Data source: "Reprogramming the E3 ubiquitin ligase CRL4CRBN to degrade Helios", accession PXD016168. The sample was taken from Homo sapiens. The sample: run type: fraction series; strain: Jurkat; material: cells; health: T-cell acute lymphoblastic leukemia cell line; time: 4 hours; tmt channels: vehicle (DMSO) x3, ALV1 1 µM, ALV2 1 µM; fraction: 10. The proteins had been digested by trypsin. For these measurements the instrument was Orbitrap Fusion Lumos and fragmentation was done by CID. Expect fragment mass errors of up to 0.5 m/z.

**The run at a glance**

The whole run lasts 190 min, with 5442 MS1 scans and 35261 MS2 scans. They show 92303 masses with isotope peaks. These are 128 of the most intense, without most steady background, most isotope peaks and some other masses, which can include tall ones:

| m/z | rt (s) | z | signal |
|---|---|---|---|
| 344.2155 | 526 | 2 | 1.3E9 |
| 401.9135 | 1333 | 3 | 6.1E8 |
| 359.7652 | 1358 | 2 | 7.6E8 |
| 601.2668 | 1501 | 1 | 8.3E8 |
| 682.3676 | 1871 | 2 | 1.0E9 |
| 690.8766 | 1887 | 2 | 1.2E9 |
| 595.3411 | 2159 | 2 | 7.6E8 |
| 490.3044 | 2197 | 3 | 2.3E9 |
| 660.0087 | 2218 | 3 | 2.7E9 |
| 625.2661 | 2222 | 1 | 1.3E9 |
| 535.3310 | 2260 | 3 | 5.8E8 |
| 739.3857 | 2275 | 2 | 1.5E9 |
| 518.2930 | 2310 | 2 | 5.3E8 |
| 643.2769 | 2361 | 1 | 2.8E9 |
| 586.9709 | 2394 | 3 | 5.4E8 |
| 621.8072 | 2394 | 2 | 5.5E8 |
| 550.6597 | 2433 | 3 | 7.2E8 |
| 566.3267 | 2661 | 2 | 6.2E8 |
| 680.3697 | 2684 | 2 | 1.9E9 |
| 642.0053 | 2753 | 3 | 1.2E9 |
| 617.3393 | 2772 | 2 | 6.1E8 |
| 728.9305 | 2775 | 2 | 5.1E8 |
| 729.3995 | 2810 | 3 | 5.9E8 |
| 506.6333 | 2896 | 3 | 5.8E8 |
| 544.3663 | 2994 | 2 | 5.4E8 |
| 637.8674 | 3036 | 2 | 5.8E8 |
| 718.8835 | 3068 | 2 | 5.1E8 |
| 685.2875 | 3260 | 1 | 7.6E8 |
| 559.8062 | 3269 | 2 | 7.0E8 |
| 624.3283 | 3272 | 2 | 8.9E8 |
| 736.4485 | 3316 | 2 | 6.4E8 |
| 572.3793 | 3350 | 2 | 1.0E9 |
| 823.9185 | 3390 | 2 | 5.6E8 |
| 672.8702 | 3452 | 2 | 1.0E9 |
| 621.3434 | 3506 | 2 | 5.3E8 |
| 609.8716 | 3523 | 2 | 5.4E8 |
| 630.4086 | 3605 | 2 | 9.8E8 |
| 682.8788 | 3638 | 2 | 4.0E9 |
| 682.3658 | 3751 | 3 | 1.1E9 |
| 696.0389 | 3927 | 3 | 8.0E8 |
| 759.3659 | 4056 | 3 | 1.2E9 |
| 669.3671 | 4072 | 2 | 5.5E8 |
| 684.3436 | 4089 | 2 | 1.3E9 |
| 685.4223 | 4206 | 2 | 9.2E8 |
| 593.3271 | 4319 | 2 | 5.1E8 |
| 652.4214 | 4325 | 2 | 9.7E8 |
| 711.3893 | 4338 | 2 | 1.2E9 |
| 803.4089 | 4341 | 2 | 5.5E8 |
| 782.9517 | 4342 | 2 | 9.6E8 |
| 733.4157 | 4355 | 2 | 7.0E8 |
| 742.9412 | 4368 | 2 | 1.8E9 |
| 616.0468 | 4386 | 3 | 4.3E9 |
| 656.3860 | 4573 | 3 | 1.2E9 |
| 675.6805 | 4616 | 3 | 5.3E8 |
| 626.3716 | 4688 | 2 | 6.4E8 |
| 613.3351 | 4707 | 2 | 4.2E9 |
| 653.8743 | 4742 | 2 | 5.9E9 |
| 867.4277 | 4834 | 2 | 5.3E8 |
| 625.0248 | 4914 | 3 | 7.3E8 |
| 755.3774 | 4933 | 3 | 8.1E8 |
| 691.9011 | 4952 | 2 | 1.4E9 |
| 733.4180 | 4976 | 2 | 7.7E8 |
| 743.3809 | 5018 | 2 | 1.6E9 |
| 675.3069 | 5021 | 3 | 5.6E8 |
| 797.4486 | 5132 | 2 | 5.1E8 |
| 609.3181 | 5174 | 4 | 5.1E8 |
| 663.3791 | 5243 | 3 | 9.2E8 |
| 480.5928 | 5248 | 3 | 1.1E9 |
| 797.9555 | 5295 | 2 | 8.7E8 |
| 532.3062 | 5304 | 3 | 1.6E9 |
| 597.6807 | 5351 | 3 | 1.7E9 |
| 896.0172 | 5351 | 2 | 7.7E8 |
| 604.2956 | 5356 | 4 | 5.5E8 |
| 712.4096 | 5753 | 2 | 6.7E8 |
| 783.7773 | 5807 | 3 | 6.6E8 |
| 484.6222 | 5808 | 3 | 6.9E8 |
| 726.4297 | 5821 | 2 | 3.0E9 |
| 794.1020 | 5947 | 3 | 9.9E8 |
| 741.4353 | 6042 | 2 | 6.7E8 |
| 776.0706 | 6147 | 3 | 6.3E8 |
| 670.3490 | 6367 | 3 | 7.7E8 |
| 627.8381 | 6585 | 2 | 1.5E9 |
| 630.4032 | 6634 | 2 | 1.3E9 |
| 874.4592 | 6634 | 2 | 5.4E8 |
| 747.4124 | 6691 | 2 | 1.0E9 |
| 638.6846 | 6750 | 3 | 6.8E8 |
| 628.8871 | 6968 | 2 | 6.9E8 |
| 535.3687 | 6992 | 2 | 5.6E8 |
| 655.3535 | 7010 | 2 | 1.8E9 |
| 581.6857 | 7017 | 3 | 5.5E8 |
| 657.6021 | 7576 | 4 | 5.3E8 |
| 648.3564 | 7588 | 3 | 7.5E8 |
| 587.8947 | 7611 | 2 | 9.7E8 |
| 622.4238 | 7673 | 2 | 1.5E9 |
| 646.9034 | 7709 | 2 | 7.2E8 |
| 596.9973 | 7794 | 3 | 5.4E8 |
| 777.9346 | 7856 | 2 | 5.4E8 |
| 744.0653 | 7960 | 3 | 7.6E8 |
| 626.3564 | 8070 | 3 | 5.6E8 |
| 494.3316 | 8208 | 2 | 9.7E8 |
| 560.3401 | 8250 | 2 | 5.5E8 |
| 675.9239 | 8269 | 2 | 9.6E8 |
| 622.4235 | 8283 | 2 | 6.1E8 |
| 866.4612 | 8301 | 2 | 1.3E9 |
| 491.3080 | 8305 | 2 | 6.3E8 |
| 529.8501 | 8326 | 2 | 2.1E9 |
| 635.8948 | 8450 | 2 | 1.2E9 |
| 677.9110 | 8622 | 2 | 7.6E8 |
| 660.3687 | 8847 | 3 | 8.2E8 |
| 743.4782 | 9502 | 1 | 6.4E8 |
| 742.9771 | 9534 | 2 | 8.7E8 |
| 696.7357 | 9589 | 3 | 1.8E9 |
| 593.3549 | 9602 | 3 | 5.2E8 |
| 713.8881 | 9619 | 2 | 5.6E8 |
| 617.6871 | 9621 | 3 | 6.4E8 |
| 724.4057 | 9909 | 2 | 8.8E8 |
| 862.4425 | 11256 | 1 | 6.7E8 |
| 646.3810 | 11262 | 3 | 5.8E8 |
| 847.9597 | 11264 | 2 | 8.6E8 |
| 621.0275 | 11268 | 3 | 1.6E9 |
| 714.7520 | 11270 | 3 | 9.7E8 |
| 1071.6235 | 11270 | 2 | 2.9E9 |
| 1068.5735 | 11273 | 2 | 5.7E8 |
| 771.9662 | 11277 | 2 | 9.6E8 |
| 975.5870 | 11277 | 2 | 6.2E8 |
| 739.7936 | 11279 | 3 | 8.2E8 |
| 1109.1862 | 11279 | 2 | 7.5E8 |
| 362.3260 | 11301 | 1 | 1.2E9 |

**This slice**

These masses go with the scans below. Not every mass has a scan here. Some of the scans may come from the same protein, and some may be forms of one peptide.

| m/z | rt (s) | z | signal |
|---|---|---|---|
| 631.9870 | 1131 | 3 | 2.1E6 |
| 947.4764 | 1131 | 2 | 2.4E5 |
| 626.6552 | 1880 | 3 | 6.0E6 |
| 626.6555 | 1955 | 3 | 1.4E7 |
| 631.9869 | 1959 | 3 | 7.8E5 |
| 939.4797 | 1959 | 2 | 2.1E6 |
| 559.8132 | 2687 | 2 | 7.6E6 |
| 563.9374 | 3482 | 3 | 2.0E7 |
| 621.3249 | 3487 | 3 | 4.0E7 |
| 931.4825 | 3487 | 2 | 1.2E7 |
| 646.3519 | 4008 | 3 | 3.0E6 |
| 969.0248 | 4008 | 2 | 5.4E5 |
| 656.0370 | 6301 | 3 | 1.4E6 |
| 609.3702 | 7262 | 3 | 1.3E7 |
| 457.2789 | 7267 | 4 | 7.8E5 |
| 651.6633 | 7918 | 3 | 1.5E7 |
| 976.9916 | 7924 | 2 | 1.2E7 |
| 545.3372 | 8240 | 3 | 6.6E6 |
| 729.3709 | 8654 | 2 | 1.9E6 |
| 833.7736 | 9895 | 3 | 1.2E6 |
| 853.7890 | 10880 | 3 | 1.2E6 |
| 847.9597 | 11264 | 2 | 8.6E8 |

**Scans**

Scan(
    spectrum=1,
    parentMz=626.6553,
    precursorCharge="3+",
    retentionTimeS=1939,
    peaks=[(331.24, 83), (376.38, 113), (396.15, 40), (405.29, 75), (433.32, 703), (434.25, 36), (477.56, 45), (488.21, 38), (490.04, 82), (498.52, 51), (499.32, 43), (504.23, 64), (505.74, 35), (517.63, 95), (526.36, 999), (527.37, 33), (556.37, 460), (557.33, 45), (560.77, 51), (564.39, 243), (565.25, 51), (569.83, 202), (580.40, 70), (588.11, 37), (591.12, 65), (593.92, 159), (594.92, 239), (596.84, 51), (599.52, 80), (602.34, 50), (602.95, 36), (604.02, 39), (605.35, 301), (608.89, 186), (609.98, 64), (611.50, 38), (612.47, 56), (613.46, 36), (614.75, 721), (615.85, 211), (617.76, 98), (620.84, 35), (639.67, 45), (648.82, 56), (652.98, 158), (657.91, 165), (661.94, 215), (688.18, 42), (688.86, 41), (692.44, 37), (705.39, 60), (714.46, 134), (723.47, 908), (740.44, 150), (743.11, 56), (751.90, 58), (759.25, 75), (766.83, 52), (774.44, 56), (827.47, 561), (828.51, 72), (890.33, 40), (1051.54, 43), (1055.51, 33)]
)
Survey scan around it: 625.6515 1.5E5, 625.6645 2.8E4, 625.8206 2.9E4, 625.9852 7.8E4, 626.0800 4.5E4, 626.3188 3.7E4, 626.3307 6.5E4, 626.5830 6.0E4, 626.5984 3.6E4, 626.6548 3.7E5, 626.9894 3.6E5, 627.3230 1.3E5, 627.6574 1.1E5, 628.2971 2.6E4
Top hit: [TMT6plex]-TPQPSSPM[Oxidation]DQMGK[TMT6plex]
Confidence in the match: 99%
Source protein: AT-rich interactive domain-containing protein 1A (ARID1A, O14497)
Fragment matches: 331.24 = b1, 376.38 = y1, 433.32 = y2, 434.25 = y2 M+1, 526.36 = y7^2+, 556.37 = b3, 557.33 = b3 M+1, 564.39 = y3, 565.25 = y3 M+1, 569.83 = y8^2+, 593.92 = b9^2+, 652.98 = y10-H2O^2+, 657.91 = b10^2+, 661.94 = y10^2+, 692.44 = y4, 714.46 = b11-H2O^2+, 723.47 = b11^2+, 740.44 = b5, 751.90 = b12^2+, 774.44 = y12^2+, 827.47 = b6, 828.51 = b6 M+1, 1051.54 = y7

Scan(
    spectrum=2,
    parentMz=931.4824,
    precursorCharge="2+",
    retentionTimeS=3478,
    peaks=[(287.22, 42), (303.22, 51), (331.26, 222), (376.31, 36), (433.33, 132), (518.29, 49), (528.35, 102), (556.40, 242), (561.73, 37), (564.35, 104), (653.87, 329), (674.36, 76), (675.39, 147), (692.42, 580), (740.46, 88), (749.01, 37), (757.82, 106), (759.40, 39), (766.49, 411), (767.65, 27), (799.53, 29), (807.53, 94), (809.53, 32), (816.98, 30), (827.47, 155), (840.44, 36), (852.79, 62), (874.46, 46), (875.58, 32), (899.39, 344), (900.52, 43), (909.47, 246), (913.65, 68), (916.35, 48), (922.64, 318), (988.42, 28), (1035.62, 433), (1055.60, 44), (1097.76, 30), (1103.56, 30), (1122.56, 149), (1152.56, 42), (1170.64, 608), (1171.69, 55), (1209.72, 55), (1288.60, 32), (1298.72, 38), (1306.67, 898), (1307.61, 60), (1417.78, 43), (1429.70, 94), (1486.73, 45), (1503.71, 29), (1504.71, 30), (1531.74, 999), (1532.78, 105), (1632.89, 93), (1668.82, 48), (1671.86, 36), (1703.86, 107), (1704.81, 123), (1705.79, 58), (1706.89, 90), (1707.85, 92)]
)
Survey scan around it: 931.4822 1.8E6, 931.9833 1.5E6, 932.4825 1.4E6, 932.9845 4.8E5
Compared with scan 1, the neutral mass is about 15.99 Da lighter. Recurring here: that scan's b1, b3, b5, b6, y1, y2, y3 and y4. Shifted by that mass, divided by the ion's charge: scan 1's y7 to 1035.62, y7^2+ to 518.29, y8^2+ to 561.73, y10^2+ to 653.87, y12^2+ to 766.49.
Top hit: [TMT6plex]-TPQPSSPMDQMGK[TMT6plex]
Confidence in the match: 99%
Source protein: AT-rich interactive domain-containing protein 1A (ARID1A, O14497)
Fragment matches: 303.22 = a1, 331.26 = b1, 376.31 = y1, 433.33 = y2, 518.29 = y7^2+, 528.35 = a3, 556.40 = b3, 561.73 = y8^2+, 564.35 = y3, 653.87 = y10^2+, 674.36 = y4-H2O, 675.39 = y4-NH3, 692.42 = y4, 740.46 = b5, 766.49 = y12^2+, 799.53 = a6, 807.53 = y5, 809.53 = b6-H2O, 827.47 = b6, 922.64 = p-H2O^2+, 1035.62 = y7, 1055.60 = b8, 1122.56 = y8, 1152.56 = b9-H2O, 1170.64 = b9, 1171.69 = b9 M+1, 1209.72 = y9, 1288.60 = y10-H2O, 1298.72 = b10, 1306.67 = y10, 1307.61 = y10 M+1, 1417.78 = y11-NH3, 1429.70 = b11, 1486.73 = b12, 1531.74 = y12, 1532.78 = y12 M+1

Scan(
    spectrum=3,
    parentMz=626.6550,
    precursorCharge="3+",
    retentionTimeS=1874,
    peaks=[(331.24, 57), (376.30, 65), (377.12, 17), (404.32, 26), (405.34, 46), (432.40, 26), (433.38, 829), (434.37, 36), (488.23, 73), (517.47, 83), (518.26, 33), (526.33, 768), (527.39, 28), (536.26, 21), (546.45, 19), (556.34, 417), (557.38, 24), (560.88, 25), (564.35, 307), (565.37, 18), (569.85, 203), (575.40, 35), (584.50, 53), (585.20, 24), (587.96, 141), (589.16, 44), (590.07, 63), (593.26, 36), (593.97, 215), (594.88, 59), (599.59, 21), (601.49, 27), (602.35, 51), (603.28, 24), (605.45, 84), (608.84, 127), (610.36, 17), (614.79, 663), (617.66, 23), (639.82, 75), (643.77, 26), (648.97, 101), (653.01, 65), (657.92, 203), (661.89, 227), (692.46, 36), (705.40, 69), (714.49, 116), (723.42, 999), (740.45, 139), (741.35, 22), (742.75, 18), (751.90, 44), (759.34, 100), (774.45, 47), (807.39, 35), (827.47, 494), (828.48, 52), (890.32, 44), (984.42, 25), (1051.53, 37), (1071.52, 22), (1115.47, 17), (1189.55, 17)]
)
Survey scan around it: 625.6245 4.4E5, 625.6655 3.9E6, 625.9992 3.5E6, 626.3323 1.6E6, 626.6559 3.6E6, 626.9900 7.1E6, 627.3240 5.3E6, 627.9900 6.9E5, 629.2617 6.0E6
The same precursor as scan 1. Recurring here: scan 1's y2, y3, y4, y7, y7^2+, y8^2+, y10^2+ and y12^2+.
Top hit: [TMT6plex]-TPQPSSPM[Oxidation]DQMGK[TMT6plex]
Confidence in the match: 99%
Source protein: AT-rich interactive domain-containing protein 1A (ARID1A, O14497)
Fragment matches: 331.24 = b1, 376.30 = y1, 377.12 = y1 M+1, 404.32 = y5^2+, 433.38 = y2, 434.37 = y2 M+1, 517.47 = y7-H2O^2+, 526.33 = y7^2+, 536.26 = b8^2+, 556.34 = b3, 557.38 = b3 M+1, 564.35 = y3, 565.37 = y3 M+1, 569.85 = y8^2+, 593.97 = b9^2+, 648.97 = b10-H2O^2+, 657.92 = b10^2+, 661.89 = y10^2+, 692.46 = y4, 714.49 = b11-H2O^2+, 723.42 = b11^2+, 740.45 = b5, 741.35 = b5 M+1, 751.90 = b12^2+, 774.45 = y12^2+, 807.39 = y5, 827.47 = b6, 828.48 = b6 M+1, 1051.53 = y7, 1071.52 = b8

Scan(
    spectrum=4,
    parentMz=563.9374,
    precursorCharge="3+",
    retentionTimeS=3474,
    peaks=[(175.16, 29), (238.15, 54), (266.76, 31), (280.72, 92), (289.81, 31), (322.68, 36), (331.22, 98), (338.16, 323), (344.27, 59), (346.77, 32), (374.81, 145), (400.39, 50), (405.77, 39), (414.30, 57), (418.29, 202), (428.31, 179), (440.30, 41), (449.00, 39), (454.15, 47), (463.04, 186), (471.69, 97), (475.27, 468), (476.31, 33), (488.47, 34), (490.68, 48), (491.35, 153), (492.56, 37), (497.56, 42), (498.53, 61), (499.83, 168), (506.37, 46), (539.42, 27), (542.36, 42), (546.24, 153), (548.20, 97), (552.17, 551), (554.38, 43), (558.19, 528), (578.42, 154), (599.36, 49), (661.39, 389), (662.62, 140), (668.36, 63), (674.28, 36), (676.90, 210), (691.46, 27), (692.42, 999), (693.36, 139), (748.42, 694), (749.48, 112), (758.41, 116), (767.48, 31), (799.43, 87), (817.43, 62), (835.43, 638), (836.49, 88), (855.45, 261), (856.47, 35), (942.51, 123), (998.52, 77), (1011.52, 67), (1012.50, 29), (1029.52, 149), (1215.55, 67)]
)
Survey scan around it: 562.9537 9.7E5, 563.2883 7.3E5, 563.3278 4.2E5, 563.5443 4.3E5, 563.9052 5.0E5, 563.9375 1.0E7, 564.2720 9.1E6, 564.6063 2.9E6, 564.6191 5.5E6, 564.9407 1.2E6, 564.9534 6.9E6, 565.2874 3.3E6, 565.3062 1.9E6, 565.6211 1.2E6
Top hit: [TMT6plex]-NFSNYSSWHYR
Confidence in the match: 99%
Source protein: Geranylgeranyl transferase type-2 subunit alpha (RABGGTA, Q92696)
Fragment matches: 175.16 = y1, 238.15 = y3^2+, 331.22 = y4^2+, 338.16 = y2, 344.27 = b1, 374.81 = y5^2+, 418.29 = y6^2+, 428.31 = b5^2+, 463.04 = b6-H2O^2+, 471.69 = b6^2+, 475.27 = y3, 476.31 = y3 M+1, 491.35 = b2, 499.83 = y7^2+, 506.37 = b7-H2O^2+, 558.19 = p-H2O^3+, 578.42 = b3, 599.36 = b8-H2O^2+, 661.39 = y4, 676.90 = b9^2+, 692.42 = b4, 693.36 = b4 M+1, 748.42 = y5, 749.48 = y5 M+1, 758.41 = b10^2+, 817.43 = y6-H2O, 835.43 = y6, 836.49 = y6 M+1, 855.45 = b5, 856.47 = b5 M+1, 942.51 = b6, 998.52 = y7, 1011.52 = b7-H2O, 1029.52 = b7, 1215.55 = b8

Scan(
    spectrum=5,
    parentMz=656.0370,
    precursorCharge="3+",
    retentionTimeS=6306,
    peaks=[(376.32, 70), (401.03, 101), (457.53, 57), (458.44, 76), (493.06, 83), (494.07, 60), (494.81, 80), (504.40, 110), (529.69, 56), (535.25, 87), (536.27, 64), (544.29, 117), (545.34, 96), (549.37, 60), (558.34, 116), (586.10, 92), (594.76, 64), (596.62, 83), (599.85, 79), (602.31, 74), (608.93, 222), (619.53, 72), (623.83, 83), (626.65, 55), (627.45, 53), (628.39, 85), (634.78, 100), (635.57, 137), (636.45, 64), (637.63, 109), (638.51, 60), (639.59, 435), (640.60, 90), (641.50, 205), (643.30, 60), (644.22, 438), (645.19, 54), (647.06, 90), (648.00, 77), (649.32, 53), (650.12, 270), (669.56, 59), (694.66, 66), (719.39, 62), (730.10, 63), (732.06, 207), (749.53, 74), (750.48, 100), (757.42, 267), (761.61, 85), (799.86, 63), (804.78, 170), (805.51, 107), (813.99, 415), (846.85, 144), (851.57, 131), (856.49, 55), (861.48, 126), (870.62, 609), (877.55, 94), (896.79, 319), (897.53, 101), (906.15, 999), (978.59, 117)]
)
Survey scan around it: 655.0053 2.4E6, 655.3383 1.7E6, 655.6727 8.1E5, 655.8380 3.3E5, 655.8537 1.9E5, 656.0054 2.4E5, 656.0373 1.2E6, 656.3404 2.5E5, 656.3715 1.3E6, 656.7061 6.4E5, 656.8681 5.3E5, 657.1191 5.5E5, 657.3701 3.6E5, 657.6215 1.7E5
Top hit: [TMT6plex]-TITGFQTHTTPVLLAH
Confidence in the match: 99%
Source protein: 26S proteasome non-ATPase regulatory subunit 2 (PSMD2, Q13200)
Fragment matches: 494.81 = y9^2+, 558.34 = b8^2+, 602.31 = b4, 608.93 = b9^2+, 649.32 = y6, 749.53 = b5, 750.48 = y7, 757.42 = b12^2+, 813.99 = b13^2+, 851.57 = y8, 870.62 = b14^2+, 877.55 = b6, 906.15 = b15^2+, 978.59 = b7

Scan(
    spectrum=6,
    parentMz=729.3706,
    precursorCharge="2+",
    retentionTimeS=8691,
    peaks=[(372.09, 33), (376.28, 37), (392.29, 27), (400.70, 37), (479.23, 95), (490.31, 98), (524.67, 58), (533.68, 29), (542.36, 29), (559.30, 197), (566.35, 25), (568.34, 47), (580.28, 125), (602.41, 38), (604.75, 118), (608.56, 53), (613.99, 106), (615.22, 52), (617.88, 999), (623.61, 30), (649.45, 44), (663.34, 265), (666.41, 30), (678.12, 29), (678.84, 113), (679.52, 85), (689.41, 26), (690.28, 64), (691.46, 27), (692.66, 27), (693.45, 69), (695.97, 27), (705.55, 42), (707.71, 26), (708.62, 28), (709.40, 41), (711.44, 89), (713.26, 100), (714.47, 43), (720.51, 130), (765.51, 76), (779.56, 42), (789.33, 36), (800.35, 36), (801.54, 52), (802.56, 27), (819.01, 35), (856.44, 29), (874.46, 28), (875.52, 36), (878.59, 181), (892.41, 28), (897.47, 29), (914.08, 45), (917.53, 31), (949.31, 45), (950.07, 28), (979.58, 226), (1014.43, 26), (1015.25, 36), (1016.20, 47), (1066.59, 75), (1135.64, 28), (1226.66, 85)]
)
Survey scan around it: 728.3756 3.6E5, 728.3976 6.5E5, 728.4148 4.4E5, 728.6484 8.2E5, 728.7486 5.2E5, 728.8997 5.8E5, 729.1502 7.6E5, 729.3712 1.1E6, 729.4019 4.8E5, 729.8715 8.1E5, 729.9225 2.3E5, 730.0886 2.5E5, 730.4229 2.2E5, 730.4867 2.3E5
Top hit: [TMT6plex]-VC[Carbamidomethyl]LYLTSC[Carbamidomethyl]VN
Confidence in the match: 99%
Source protein: 26S proteasome non-ATPase regulatory subunit 2 (PSMD2, Q13200)
Fragment matches: 392.29 = y3, 479.23 = y4, 580.28 = y5, 602.41 = b3, 693.45 = y6, 720.51 = p-H2O^2+, 765.51 = b4, 856.44 = y7, 878.59 = b5, 979.58 = b6, 1066.59 = b7, 1226.66 = b8

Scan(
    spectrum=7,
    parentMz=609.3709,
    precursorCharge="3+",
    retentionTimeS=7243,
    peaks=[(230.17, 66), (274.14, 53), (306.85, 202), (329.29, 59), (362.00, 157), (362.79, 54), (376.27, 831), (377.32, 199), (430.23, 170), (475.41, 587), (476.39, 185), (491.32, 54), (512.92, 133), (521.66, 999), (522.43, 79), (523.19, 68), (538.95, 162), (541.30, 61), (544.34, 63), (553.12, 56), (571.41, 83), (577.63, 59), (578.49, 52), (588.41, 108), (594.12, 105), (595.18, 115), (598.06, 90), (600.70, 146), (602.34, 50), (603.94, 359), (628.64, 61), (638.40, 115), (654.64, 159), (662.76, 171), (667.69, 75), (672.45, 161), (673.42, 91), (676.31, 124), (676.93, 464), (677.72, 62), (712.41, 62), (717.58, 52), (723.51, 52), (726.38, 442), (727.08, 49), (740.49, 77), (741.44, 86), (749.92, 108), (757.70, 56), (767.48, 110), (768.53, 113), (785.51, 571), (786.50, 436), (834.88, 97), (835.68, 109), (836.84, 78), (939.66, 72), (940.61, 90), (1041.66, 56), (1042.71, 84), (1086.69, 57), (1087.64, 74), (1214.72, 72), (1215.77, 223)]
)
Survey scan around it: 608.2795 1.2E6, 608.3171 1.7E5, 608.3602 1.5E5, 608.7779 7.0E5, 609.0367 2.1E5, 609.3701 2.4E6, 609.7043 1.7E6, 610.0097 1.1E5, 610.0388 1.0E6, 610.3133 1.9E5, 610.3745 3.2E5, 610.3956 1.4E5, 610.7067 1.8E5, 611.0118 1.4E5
Top hit: [TMT6plex]-VIETLPGFQHVK[TMT6plex]
Confidence in the match: 99%
Source protein: Histidine protein methyltransferase 1 homolog (METTL18, O95568)
Fragment matches: 306.85 = y3^2+, 329.29 = b1, 376.27 = y1, 377.32 = y1 M+1, 475.41 = y2, 476.39 = y2 M+1, 521.66 = y7^2+, 571.41 = b3, 628.64 = y9^2+, 672.45 = b4, 673.42 = b4 M+1, 676.31 = b10^2+, 723.51 = y4-NH3, 726.38 = b11^2+, 740.49 = y4, 749.92 = y11^2+, 767.48 = b5-H2O, 785.51 = b5, 939.66 = b7, 1041.66 = y7, 1086.69 = b8, 1214.72 = b9

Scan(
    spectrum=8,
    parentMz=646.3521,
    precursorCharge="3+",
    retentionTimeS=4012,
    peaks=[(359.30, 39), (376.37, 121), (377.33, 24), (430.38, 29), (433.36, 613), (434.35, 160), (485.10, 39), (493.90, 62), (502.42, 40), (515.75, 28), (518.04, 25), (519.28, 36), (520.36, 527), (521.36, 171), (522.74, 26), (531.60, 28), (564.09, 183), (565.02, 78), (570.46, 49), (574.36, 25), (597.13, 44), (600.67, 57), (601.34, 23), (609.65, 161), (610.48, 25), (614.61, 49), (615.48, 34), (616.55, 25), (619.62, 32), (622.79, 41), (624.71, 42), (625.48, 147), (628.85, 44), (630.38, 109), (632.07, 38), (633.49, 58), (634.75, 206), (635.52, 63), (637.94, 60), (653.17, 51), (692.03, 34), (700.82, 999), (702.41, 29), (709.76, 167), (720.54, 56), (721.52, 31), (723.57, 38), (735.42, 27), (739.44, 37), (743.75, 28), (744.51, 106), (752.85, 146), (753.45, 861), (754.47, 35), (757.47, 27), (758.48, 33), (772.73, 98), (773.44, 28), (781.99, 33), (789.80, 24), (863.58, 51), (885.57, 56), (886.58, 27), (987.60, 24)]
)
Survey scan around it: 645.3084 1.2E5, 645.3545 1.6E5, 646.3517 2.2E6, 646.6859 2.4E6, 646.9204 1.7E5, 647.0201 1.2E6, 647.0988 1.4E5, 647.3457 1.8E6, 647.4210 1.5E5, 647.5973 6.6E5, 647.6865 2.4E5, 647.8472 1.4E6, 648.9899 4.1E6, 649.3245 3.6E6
Top hit: [TMT6plex]-EPTSLQTC[Carbamidomethyl]ASLSGK[TMT6plex]
Confidence in the match: 99%
Source protein: SUMO-interacting motif-containing protein 1 (SIMC1, Q8NDZ2)
Fragment matches: 376.37 = y1, 377.33 = y1 M+1, 433.36 = y2, 434.35 = y2 M+1, 502.42 = y3-H2O, 520.36 = y3, 521.36 = y3 M+1, 609.65 = b9^2+, 633.49 = y4, 709.76 = b11^2+, 720.54 = y5, 721.52 = y5 M+1, 739.44 = b5-H2O, 752.85 = b12^2+, 757.47 = b5, 772.73 = b13-H2O^2+, 885.57 = b6, 886.58 = b6 M+1

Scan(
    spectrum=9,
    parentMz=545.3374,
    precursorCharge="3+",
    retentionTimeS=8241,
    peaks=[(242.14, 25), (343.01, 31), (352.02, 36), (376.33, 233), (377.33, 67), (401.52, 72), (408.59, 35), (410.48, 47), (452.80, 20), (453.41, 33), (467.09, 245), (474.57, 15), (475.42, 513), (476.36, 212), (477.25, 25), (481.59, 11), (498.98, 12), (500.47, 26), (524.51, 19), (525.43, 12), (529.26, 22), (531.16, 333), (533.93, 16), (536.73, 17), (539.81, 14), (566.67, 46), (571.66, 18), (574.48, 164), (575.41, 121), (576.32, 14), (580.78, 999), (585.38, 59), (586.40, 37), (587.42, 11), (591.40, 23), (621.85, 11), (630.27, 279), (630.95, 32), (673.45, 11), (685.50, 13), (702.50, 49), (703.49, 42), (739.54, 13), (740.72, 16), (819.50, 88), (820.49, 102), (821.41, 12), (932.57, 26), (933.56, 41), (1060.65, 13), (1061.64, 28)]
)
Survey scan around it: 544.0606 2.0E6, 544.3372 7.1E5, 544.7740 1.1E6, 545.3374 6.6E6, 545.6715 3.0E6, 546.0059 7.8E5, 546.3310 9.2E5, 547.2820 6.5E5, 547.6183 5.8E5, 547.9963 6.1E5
Top hit: [TMT6plex]-ELISM[Oxidation]IQVVK[TMT6plex]
Confidence in the match: 99%
Source protein: Receptor-type tyrosine-protein phosphatase C (PTPRC, P08575)
Fragment matches: 352.02 = y4^2+, 376.33 = y1, 377.33 = y1 M+1, 408.59 = y5^2+, 410.48 = b5^2+, 467.09 = b6^2+, 475.42 = y2, 476.36 = y2 M+1, 531.16 = b7^2+, 574.48 = y3, 580.78 = b8^2+, 585.38 = b3, 630.27 = b9^2+ or y9-NH3^2+, 702.50 = y4, 819.50 = b5, 932.57 = b6, 1060.65 = b7

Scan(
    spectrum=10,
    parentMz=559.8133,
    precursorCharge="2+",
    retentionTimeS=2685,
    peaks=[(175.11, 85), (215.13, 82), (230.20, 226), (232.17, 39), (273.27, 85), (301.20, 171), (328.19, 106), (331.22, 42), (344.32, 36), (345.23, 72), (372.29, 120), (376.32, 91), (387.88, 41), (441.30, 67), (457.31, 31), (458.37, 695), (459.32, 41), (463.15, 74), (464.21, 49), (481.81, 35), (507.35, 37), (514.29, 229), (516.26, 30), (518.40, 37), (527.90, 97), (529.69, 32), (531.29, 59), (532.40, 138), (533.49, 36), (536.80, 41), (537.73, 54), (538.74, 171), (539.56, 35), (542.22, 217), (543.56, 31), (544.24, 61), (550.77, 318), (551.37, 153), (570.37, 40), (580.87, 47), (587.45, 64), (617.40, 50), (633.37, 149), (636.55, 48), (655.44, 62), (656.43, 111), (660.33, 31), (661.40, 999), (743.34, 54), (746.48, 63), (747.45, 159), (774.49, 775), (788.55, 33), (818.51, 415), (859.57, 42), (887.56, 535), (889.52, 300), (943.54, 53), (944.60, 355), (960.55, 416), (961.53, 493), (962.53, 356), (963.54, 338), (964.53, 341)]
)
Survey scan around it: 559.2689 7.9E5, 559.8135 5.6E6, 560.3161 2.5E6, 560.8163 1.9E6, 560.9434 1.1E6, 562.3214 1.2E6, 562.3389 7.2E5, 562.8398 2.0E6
Top hit: [TMT6plex]-AAC[Carbamidomethyl]ELLGR
Confidence in the match: 99%
Source protein: Adenine phosphoribosyltransferase (APRT, P07741)
Fragment matches: 175.11 = y1, 215.13 = y2-NH3, 232.17 = y2, 273.27 = a1, 301.20 = b1, 328.19 = y3-NH3, 344.32 = a2, 345.23 = y3, 372.29 = b2, 441.30 = y4-NH3, 458.37 = y4, 459.32 = y4 M+1, 514.29 = b3-H2O, 532.40 = b3, 533.49 = b3 M+1, 550.77 = p-H2O^2+, 570.37 = y5-NH3, 587.45 = y5, 633.37 = a4, 661.40 = b4, 746.48 = a5, 747.45 = y6, 774.49 = b5, 818.51 = y7, 859.57 = a6, 887.56 = b6, 944.60 = b7

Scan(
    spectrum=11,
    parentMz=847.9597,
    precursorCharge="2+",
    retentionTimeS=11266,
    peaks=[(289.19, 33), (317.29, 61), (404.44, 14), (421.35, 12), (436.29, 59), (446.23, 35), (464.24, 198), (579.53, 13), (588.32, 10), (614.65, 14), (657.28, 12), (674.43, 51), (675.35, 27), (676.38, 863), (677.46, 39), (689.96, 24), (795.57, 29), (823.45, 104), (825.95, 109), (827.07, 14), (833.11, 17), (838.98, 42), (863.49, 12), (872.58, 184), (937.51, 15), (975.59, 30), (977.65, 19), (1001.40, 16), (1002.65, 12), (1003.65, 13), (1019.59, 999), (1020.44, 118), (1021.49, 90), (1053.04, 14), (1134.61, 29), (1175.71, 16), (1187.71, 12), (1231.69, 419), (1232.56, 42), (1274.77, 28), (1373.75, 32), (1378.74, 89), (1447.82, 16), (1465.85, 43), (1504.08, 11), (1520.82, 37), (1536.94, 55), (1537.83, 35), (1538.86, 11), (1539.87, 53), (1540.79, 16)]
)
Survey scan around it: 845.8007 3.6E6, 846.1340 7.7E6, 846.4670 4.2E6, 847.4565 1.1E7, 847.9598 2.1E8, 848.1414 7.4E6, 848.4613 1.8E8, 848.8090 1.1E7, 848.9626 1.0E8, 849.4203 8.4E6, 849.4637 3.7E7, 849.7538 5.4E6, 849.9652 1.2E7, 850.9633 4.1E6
Top hit: [TMT6plex]-SFPDFPTPGVVFR
Confidence in the match: 99%
Source protein: Adenine phosphoribosyltransferase (APRT, P07741)
Fragment matches: 289.19 = a1, 317.29 = b1, 436.29 = a2, 446.23 = b2-H2O, 464.24 = b2, 674.43 = y6, 675.35 = y6 M+1, 676.38 = b4, 677.46 = b4 M+1, 689.96 = y12^2+, 795.57 = a5, 823.45 = b5, 838.98 = p-H2O^2+, 872.58 = y8, 1019.59 = y9, 1020.44 = y9 M+1, 1134.61 = y10, 1231.69 = y11, 1232.56 = y11 M+1, 1274.77 = b10, 1373.75 = b11, 1378.74 = y12, 1520.82 = b12

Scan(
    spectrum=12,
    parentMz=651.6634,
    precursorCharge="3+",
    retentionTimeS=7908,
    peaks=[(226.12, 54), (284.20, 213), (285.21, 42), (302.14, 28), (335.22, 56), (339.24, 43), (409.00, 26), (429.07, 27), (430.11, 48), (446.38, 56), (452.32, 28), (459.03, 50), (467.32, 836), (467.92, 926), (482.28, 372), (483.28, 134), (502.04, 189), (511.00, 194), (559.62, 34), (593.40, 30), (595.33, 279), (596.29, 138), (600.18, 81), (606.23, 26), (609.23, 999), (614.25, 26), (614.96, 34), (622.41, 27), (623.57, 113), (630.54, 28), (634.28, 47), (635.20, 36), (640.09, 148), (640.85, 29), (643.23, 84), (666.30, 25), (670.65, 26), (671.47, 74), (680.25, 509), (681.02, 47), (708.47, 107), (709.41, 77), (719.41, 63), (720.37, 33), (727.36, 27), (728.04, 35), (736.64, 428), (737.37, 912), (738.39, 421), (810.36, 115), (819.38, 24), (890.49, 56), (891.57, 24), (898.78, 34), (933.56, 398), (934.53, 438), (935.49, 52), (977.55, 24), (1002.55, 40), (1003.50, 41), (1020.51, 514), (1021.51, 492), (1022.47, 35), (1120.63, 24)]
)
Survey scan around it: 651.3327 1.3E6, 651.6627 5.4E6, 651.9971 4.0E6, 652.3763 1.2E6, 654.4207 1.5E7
Top hit: [TMT6plex]-TDFGSPGEPQIIFC[Carbamidomethyl]R
Confidence in the match: 99%
Source protein: Receptor-type tyrosine-protein phosphatase C (PTPRC, P08575)
Fragment matches: 335.22 = y2, 467.32 = y7^2+, 482.28 = y3, 483.28 = y3 M+1, 502.04 = b8-H2O^2+, 511.00 = b8^2+, 593.40 = b3, 595.33 = y4, 596.29 = y4 M+1, 600.18 = y10-H2O^2+ or y10-NH3^2+, 609.23 = y10^2+, 622.41 = a4, 623.57 = b10^2+, 680.25 = b11^2+, 708.47 = y5, 719.41 = b5-H2O, 720.37 = b5-H2O M+1, 736.64 = b12^2+, 737.37 = b5, 738.39 = b5 M+1, 810.36 = b13^2+, 933.56 = y7, 1002.55 = b8-H2O, 1020.51 = b8

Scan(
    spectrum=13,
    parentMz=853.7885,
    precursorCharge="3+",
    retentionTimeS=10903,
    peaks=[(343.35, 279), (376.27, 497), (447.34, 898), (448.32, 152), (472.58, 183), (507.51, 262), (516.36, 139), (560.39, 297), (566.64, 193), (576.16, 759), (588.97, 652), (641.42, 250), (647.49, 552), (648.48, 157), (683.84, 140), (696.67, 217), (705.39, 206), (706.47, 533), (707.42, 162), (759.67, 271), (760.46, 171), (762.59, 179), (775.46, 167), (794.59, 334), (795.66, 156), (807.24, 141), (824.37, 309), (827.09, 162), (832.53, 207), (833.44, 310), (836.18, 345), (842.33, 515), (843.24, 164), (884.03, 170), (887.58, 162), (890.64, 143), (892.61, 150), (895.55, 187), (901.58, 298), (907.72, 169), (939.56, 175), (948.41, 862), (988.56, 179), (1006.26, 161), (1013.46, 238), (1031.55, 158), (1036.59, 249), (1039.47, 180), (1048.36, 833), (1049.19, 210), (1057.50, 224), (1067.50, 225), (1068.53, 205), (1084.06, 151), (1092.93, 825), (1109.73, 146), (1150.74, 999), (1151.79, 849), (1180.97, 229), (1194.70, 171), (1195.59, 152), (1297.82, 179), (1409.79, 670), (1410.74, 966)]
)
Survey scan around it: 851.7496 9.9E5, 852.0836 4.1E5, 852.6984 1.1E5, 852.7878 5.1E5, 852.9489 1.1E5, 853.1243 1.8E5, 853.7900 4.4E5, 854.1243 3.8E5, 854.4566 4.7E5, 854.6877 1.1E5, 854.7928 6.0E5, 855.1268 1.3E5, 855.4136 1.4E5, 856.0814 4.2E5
Top hit: [TMT6plex]-IPGDFGAGSYSQPSATFSLAK[TMT6plex]
Confidence in the match: 99%
Source protein: Histone acetyltransferase KAT6A (KAT6A, Q92794)
Fragment matches: 343.35 = b1, 376.27 = y1, 447.34 = y2, 448.32 = y2 M+1, 560.39 = y3, 576.16 = y9^2+, 588.97 = b10-H2O^2+, 641.42 = b11^2+, 647.49 = y4, 648.48 = y4 M+1, 683.84 = y11^2+, 705.39 = b12^2+, 794.59 = y5, 795.66 = y5 M+1, 887.58 = b7, 895.55 = y6, 1031.55 = b9, 1048.36 = b19-H2O^2+, 1092.93 = b20^2+, 1150.74 = y9, 1151.79 = y9 M+1, 1194.70 = b10, 1195.59 = b10 M+1, 1409.79 = b12

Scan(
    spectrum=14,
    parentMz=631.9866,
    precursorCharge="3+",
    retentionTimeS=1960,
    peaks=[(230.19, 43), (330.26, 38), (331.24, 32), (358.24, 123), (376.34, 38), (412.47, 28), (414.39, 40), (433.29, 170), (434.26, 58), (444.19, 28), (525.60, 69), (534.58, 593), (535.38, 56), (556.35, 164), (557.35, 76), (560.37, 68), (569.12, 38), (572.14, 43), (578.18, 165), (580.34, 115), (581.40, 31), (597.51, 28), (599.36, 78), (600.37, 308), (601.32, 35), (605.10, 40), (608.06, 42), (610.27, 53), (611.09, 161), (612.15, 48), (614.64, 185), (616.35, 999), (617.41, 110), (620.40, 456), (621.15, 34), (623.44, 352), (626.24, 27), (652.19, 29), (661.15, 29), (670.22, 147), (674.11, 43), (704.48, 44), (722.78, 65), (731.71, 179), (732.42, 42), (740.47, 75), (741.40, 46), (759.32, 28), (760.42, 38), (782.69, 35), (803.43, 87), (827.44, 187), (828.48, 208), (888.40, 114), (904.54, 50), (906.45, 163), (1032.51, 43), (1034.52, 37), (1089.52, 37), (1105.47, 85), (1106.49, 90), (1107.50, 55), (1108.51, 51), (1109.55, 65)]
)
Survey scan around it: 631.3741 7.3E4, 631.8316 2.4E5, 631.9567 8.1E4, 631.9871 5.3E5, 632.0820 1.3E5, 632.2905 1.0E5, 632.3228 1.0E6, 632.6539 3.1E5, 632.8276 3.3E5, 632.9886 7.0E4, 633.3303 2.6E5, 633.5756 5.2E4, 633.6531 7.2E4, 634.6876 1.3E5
Against scan 1, this peptide measures about 15.99 Da heavier. Shared peaks include scan 1's b3, b5, b6, y1 and y2. Shifted by that mass, divided by the ion's charge: scan 1's b11^2+ to 731.71, y3 to 580.34, y7^2+ to 534.58, y8^2+ to 578.18, y10^2+ to 670.22.
Top hit: [TMT6plex]-TPQPSSPM[Oxidation]DQM[Oxidation]GK[TMT6plex]
Confidence in the match: 99%
Source protein: AT-rich interactive domain-containing protein 1A (ARID1A, O14497)
Fragment matches: 358.24 = y1-H2O, 376.34 = y1, 414.39 = b6^2+, 433.29 = y2, 434.26 = y2 M+1, 534.58 = y7^2+, 556.35 = b3, 557.35 = b3 M+1, 578.18 = y8^2+, 580.34 = y3, 581.40 = y3 M+1, 670.22 = y10^2+, 731.71 = b11^2+, 740.47 = b5, 741.40 = b5 M+1, 827.44 = b6, 906.45 = b7-H2O

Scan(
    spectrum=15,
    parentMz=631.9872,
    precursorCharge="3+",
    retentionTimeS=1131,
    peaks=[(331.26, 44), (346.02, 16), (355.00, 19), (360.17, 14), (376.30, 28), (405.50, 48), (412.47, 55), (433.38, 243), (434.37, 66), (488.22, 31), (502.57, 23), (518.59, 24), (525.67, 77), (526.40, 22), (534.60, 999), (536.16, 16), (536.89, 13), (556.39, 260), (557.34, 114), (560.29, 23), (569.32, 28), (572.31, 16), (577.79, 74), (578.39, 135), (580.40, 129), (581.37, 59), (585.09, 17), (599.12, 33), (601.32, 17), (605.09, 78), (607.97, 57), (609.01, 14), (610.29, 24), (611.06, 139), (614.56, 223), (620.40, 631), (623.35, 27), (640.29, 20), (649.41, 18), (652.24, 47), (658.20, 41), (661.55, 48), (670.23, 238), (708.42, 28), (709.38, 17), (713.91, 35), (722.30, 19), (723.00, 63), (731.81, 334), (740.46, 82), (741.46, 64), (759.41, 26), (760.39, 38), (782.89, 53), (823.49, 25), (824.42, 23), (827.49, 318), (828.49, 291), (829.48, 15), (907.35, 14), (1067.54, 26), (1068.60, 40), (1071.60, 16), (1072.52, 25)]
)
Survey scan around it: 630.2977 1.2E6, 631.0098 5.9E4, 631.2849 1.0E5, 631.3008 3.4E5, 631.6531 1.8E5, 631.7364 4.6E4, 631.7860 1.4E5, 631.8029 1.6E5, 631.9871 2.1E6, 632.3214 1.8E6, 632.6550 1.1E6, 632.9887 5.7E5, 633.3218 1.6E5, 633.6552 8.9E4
The same precursor as scan 14, but 14 min earlier. Recurring here: that scan's b6, b11^2+, y1, y2, y3, y7^2+, y8^2+ and y10^2+.
Top hit: [TMT6plex]-TPQPSSPM[Oxidation]DQM[Oxidation]GK[TMT6plex]
Confidence in the match: 99%
Source protein: AT-rich interactive domain-containing protein 1A (ARID1A, O14497)
Fragment matches: 331.26 = b1, 376.30 = y1, 433.38 = y2, 434.37 = y2 M+1, 534.60 = y7^2+, 556.39 = b3, 557.34 = b3 M+1, 577.79 = y8^2+, 580.40 = y3, 581.37 = y3 M+1, 670.23 = y10^2+, 708.42 = y4, 731.81 = b11^2+, 740.46 = b5, 823.49 = y5, 827.49 = b6, 1067.54 = y7, 1071.60 = b8

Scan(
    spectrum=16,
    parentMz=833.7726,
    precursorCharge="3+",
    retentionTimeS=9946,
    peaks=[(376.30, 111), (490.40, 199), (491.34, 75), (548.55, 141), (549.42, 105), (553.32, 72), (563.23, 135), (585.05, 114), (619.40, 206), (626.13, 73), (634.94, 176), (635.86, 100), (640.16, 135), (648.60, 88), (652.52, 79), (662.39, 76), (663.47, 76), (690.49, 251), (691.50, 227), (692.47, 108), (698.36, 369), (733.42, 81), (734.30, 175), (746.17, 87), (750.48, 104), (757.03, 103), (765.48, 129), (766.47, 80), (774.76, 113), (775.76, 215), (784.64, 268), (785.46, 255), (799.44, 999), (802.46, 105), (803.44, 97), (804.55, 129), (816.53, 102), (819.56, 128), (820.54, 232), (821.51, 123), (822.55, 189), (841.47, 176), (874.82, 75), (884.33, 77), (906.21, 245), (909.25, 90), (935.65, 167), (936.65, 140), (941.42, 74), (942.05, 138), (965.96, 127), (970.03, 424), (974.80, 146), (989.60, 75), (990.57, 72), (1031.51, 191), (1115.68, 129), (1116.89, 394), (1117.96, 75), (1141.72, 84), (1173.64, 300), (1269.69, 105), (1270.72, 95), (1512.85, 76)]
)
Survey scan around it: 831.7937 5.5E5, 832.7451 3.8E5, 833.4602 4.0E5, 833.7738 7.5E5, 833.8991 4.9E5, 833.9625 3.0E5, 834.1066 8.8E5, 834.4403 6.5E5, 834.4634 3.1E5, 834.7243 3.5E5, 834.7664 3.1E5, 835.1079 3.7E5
Top hit: [TMT6plex]-TGTYIGIDAM[Oxidation]LEGLEAENK[TMT6plex]
Confidence in the match: 90%
Source protein: Receptor-type tyrosine-protein phosphatase C (PTPRC, P08575)
Fragment matches: 376.30 = y1, 490.40 = y2, 491.34 = y2 M+1, 619.40 = y3, 626.13 = b10-H2O^2+, 634.94 = b10^2+, 652.52 = b4, 690.49 = y4, 765.48 = b5, 766.47 = b5 M+1, 784.64 = b13^2+, 802.46 = y5-NH3, 804.55 = b6-H2O, 819.56 = y5, 822.55 = b6, 935.65 = b7, 989.60 = y7

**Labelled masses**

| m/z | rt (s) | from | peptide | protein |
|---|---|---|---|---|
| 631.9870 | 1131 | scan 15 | [TMT6plex]-TPQPSSPM[Oxidation]DQM[Oxidation]GK[TMT6plex] | ARID1A |
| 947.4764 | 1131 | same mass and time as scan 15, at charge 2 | [TMT6plex]-TPQPSSPM[Oxidation]DQM[Oxidation]GK[TMT6plex] | ARID1A |
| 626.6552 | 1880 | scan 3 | [TMT6plex]-TPQPSSPM[Oxidation]DQMGK[TMT6plex] | ARID1A |
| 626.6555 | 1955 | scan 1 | [TMT6plex]-TPQPSSPM[Oxidation]DQMGK[TMT6plex] | ARID1A |
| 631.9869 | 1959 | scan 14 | [TMT6plex]-TPQPSSPM[Oxidation]DQM[Oxidation]GK[TMT6plex] | ARID1A |
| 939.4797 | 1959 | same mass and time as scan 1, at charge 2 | [TMT6plex]-TPQPSSPM[Oxidation]DQMGK[TMT6plex] | ARID1A |
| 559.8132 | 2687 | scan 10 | [TMT6plex]-AAC[Carbamidomethyl]ELLGR | APRT |
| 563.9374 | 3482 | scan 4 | [TMT6plex]-NFSNYSSWHYR | RABGGTA |
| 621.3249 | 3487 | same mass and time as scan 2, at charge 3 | [TMT6plex]-TPQPSSPMDQMGK[TMT6plex] | ARID1A |
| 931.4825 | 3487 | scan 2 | [TMT6plex]-TPQPSSPMDQMGK[TMT6plex] | ARID1A |
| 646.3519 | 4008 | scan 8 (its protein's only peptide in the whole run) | [TMT6plex]-EPTSLQTC[Carbamidomethyl]ASLSGK[TMT6plex] | SIMC1 (rests on one peptide) |
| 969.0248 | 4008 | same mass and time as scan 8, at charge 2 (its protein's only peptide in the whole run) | [TMT6plex]-EPTSLQTC[Carbamidomethyl]ASLSGK[TMT6plex] | SIMC1 (rests on one peptide) |
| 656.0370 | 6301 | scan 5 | [TMT6plex]-TITGFQTHTTPVLLAH | PSMD2 |
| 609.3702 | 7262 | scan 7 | [TMT6plex]-VIETLPGFQHVK[TMT6plex] | METTL18 |
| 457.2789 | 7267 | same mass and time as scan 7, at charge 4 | [TMT6plex]-VIETLPGFQHVK[TMT6plex] | METTL18 |
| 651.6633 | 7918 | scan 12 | [TMT6plex]-TDFGSPGEPQIIFC[Carbamidomethyl]R | PTPRC |
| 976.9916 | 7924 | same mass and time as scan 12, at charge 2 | [TMT6plex]-TDFGSPGEPQIIFC[Carbamidomethyl]R | PTPRC |
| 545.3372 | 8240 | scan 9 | [TMT6plex]-ELISM[Oxidation]IQVVK[TMT6plex] | PTPRC |
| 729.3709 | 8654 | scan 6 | [TMT6plex]-VC[Carbamidomethyl]LYLTSC[Carbamidomethyl]VN | PSMD2 |
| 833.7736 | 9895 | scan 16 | [TMT6plex]-TGTYIGIDAM[Oxidation]LEGLEAENK[TMT6plex] | PTPRC |
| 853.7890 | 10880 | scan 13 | [TMT6plex]-IPGDFGAGSYSQPSATFSLAK[TMT6plex] | KAT6A |
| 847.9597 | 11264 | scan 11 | [TMT6plex]-SFPDFPTPGVVFR | APRT |

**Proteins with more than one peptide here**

- Scans 5 and 6: 2 peptides of 26S proteasome non-ATPase regulatory subunit 2 (PSMD2, Q13200). These scans cover residues 229-238 and 861-876 of its 908 residues.
- Scans 9, 12 and 16: 3 peptides of Receptor-type tyrosine-protein phosphatase C (PTPRC, P08575). These scans cover residues 387-401, 860-878 and 1136-1145 of its 1306 residues.
- Scans 10 and 11: 2 peptides of Adenine phosphoribosyltransferase (APRT, P07741). These scans cover residues 15-27 and 138-145 of its 180 residues.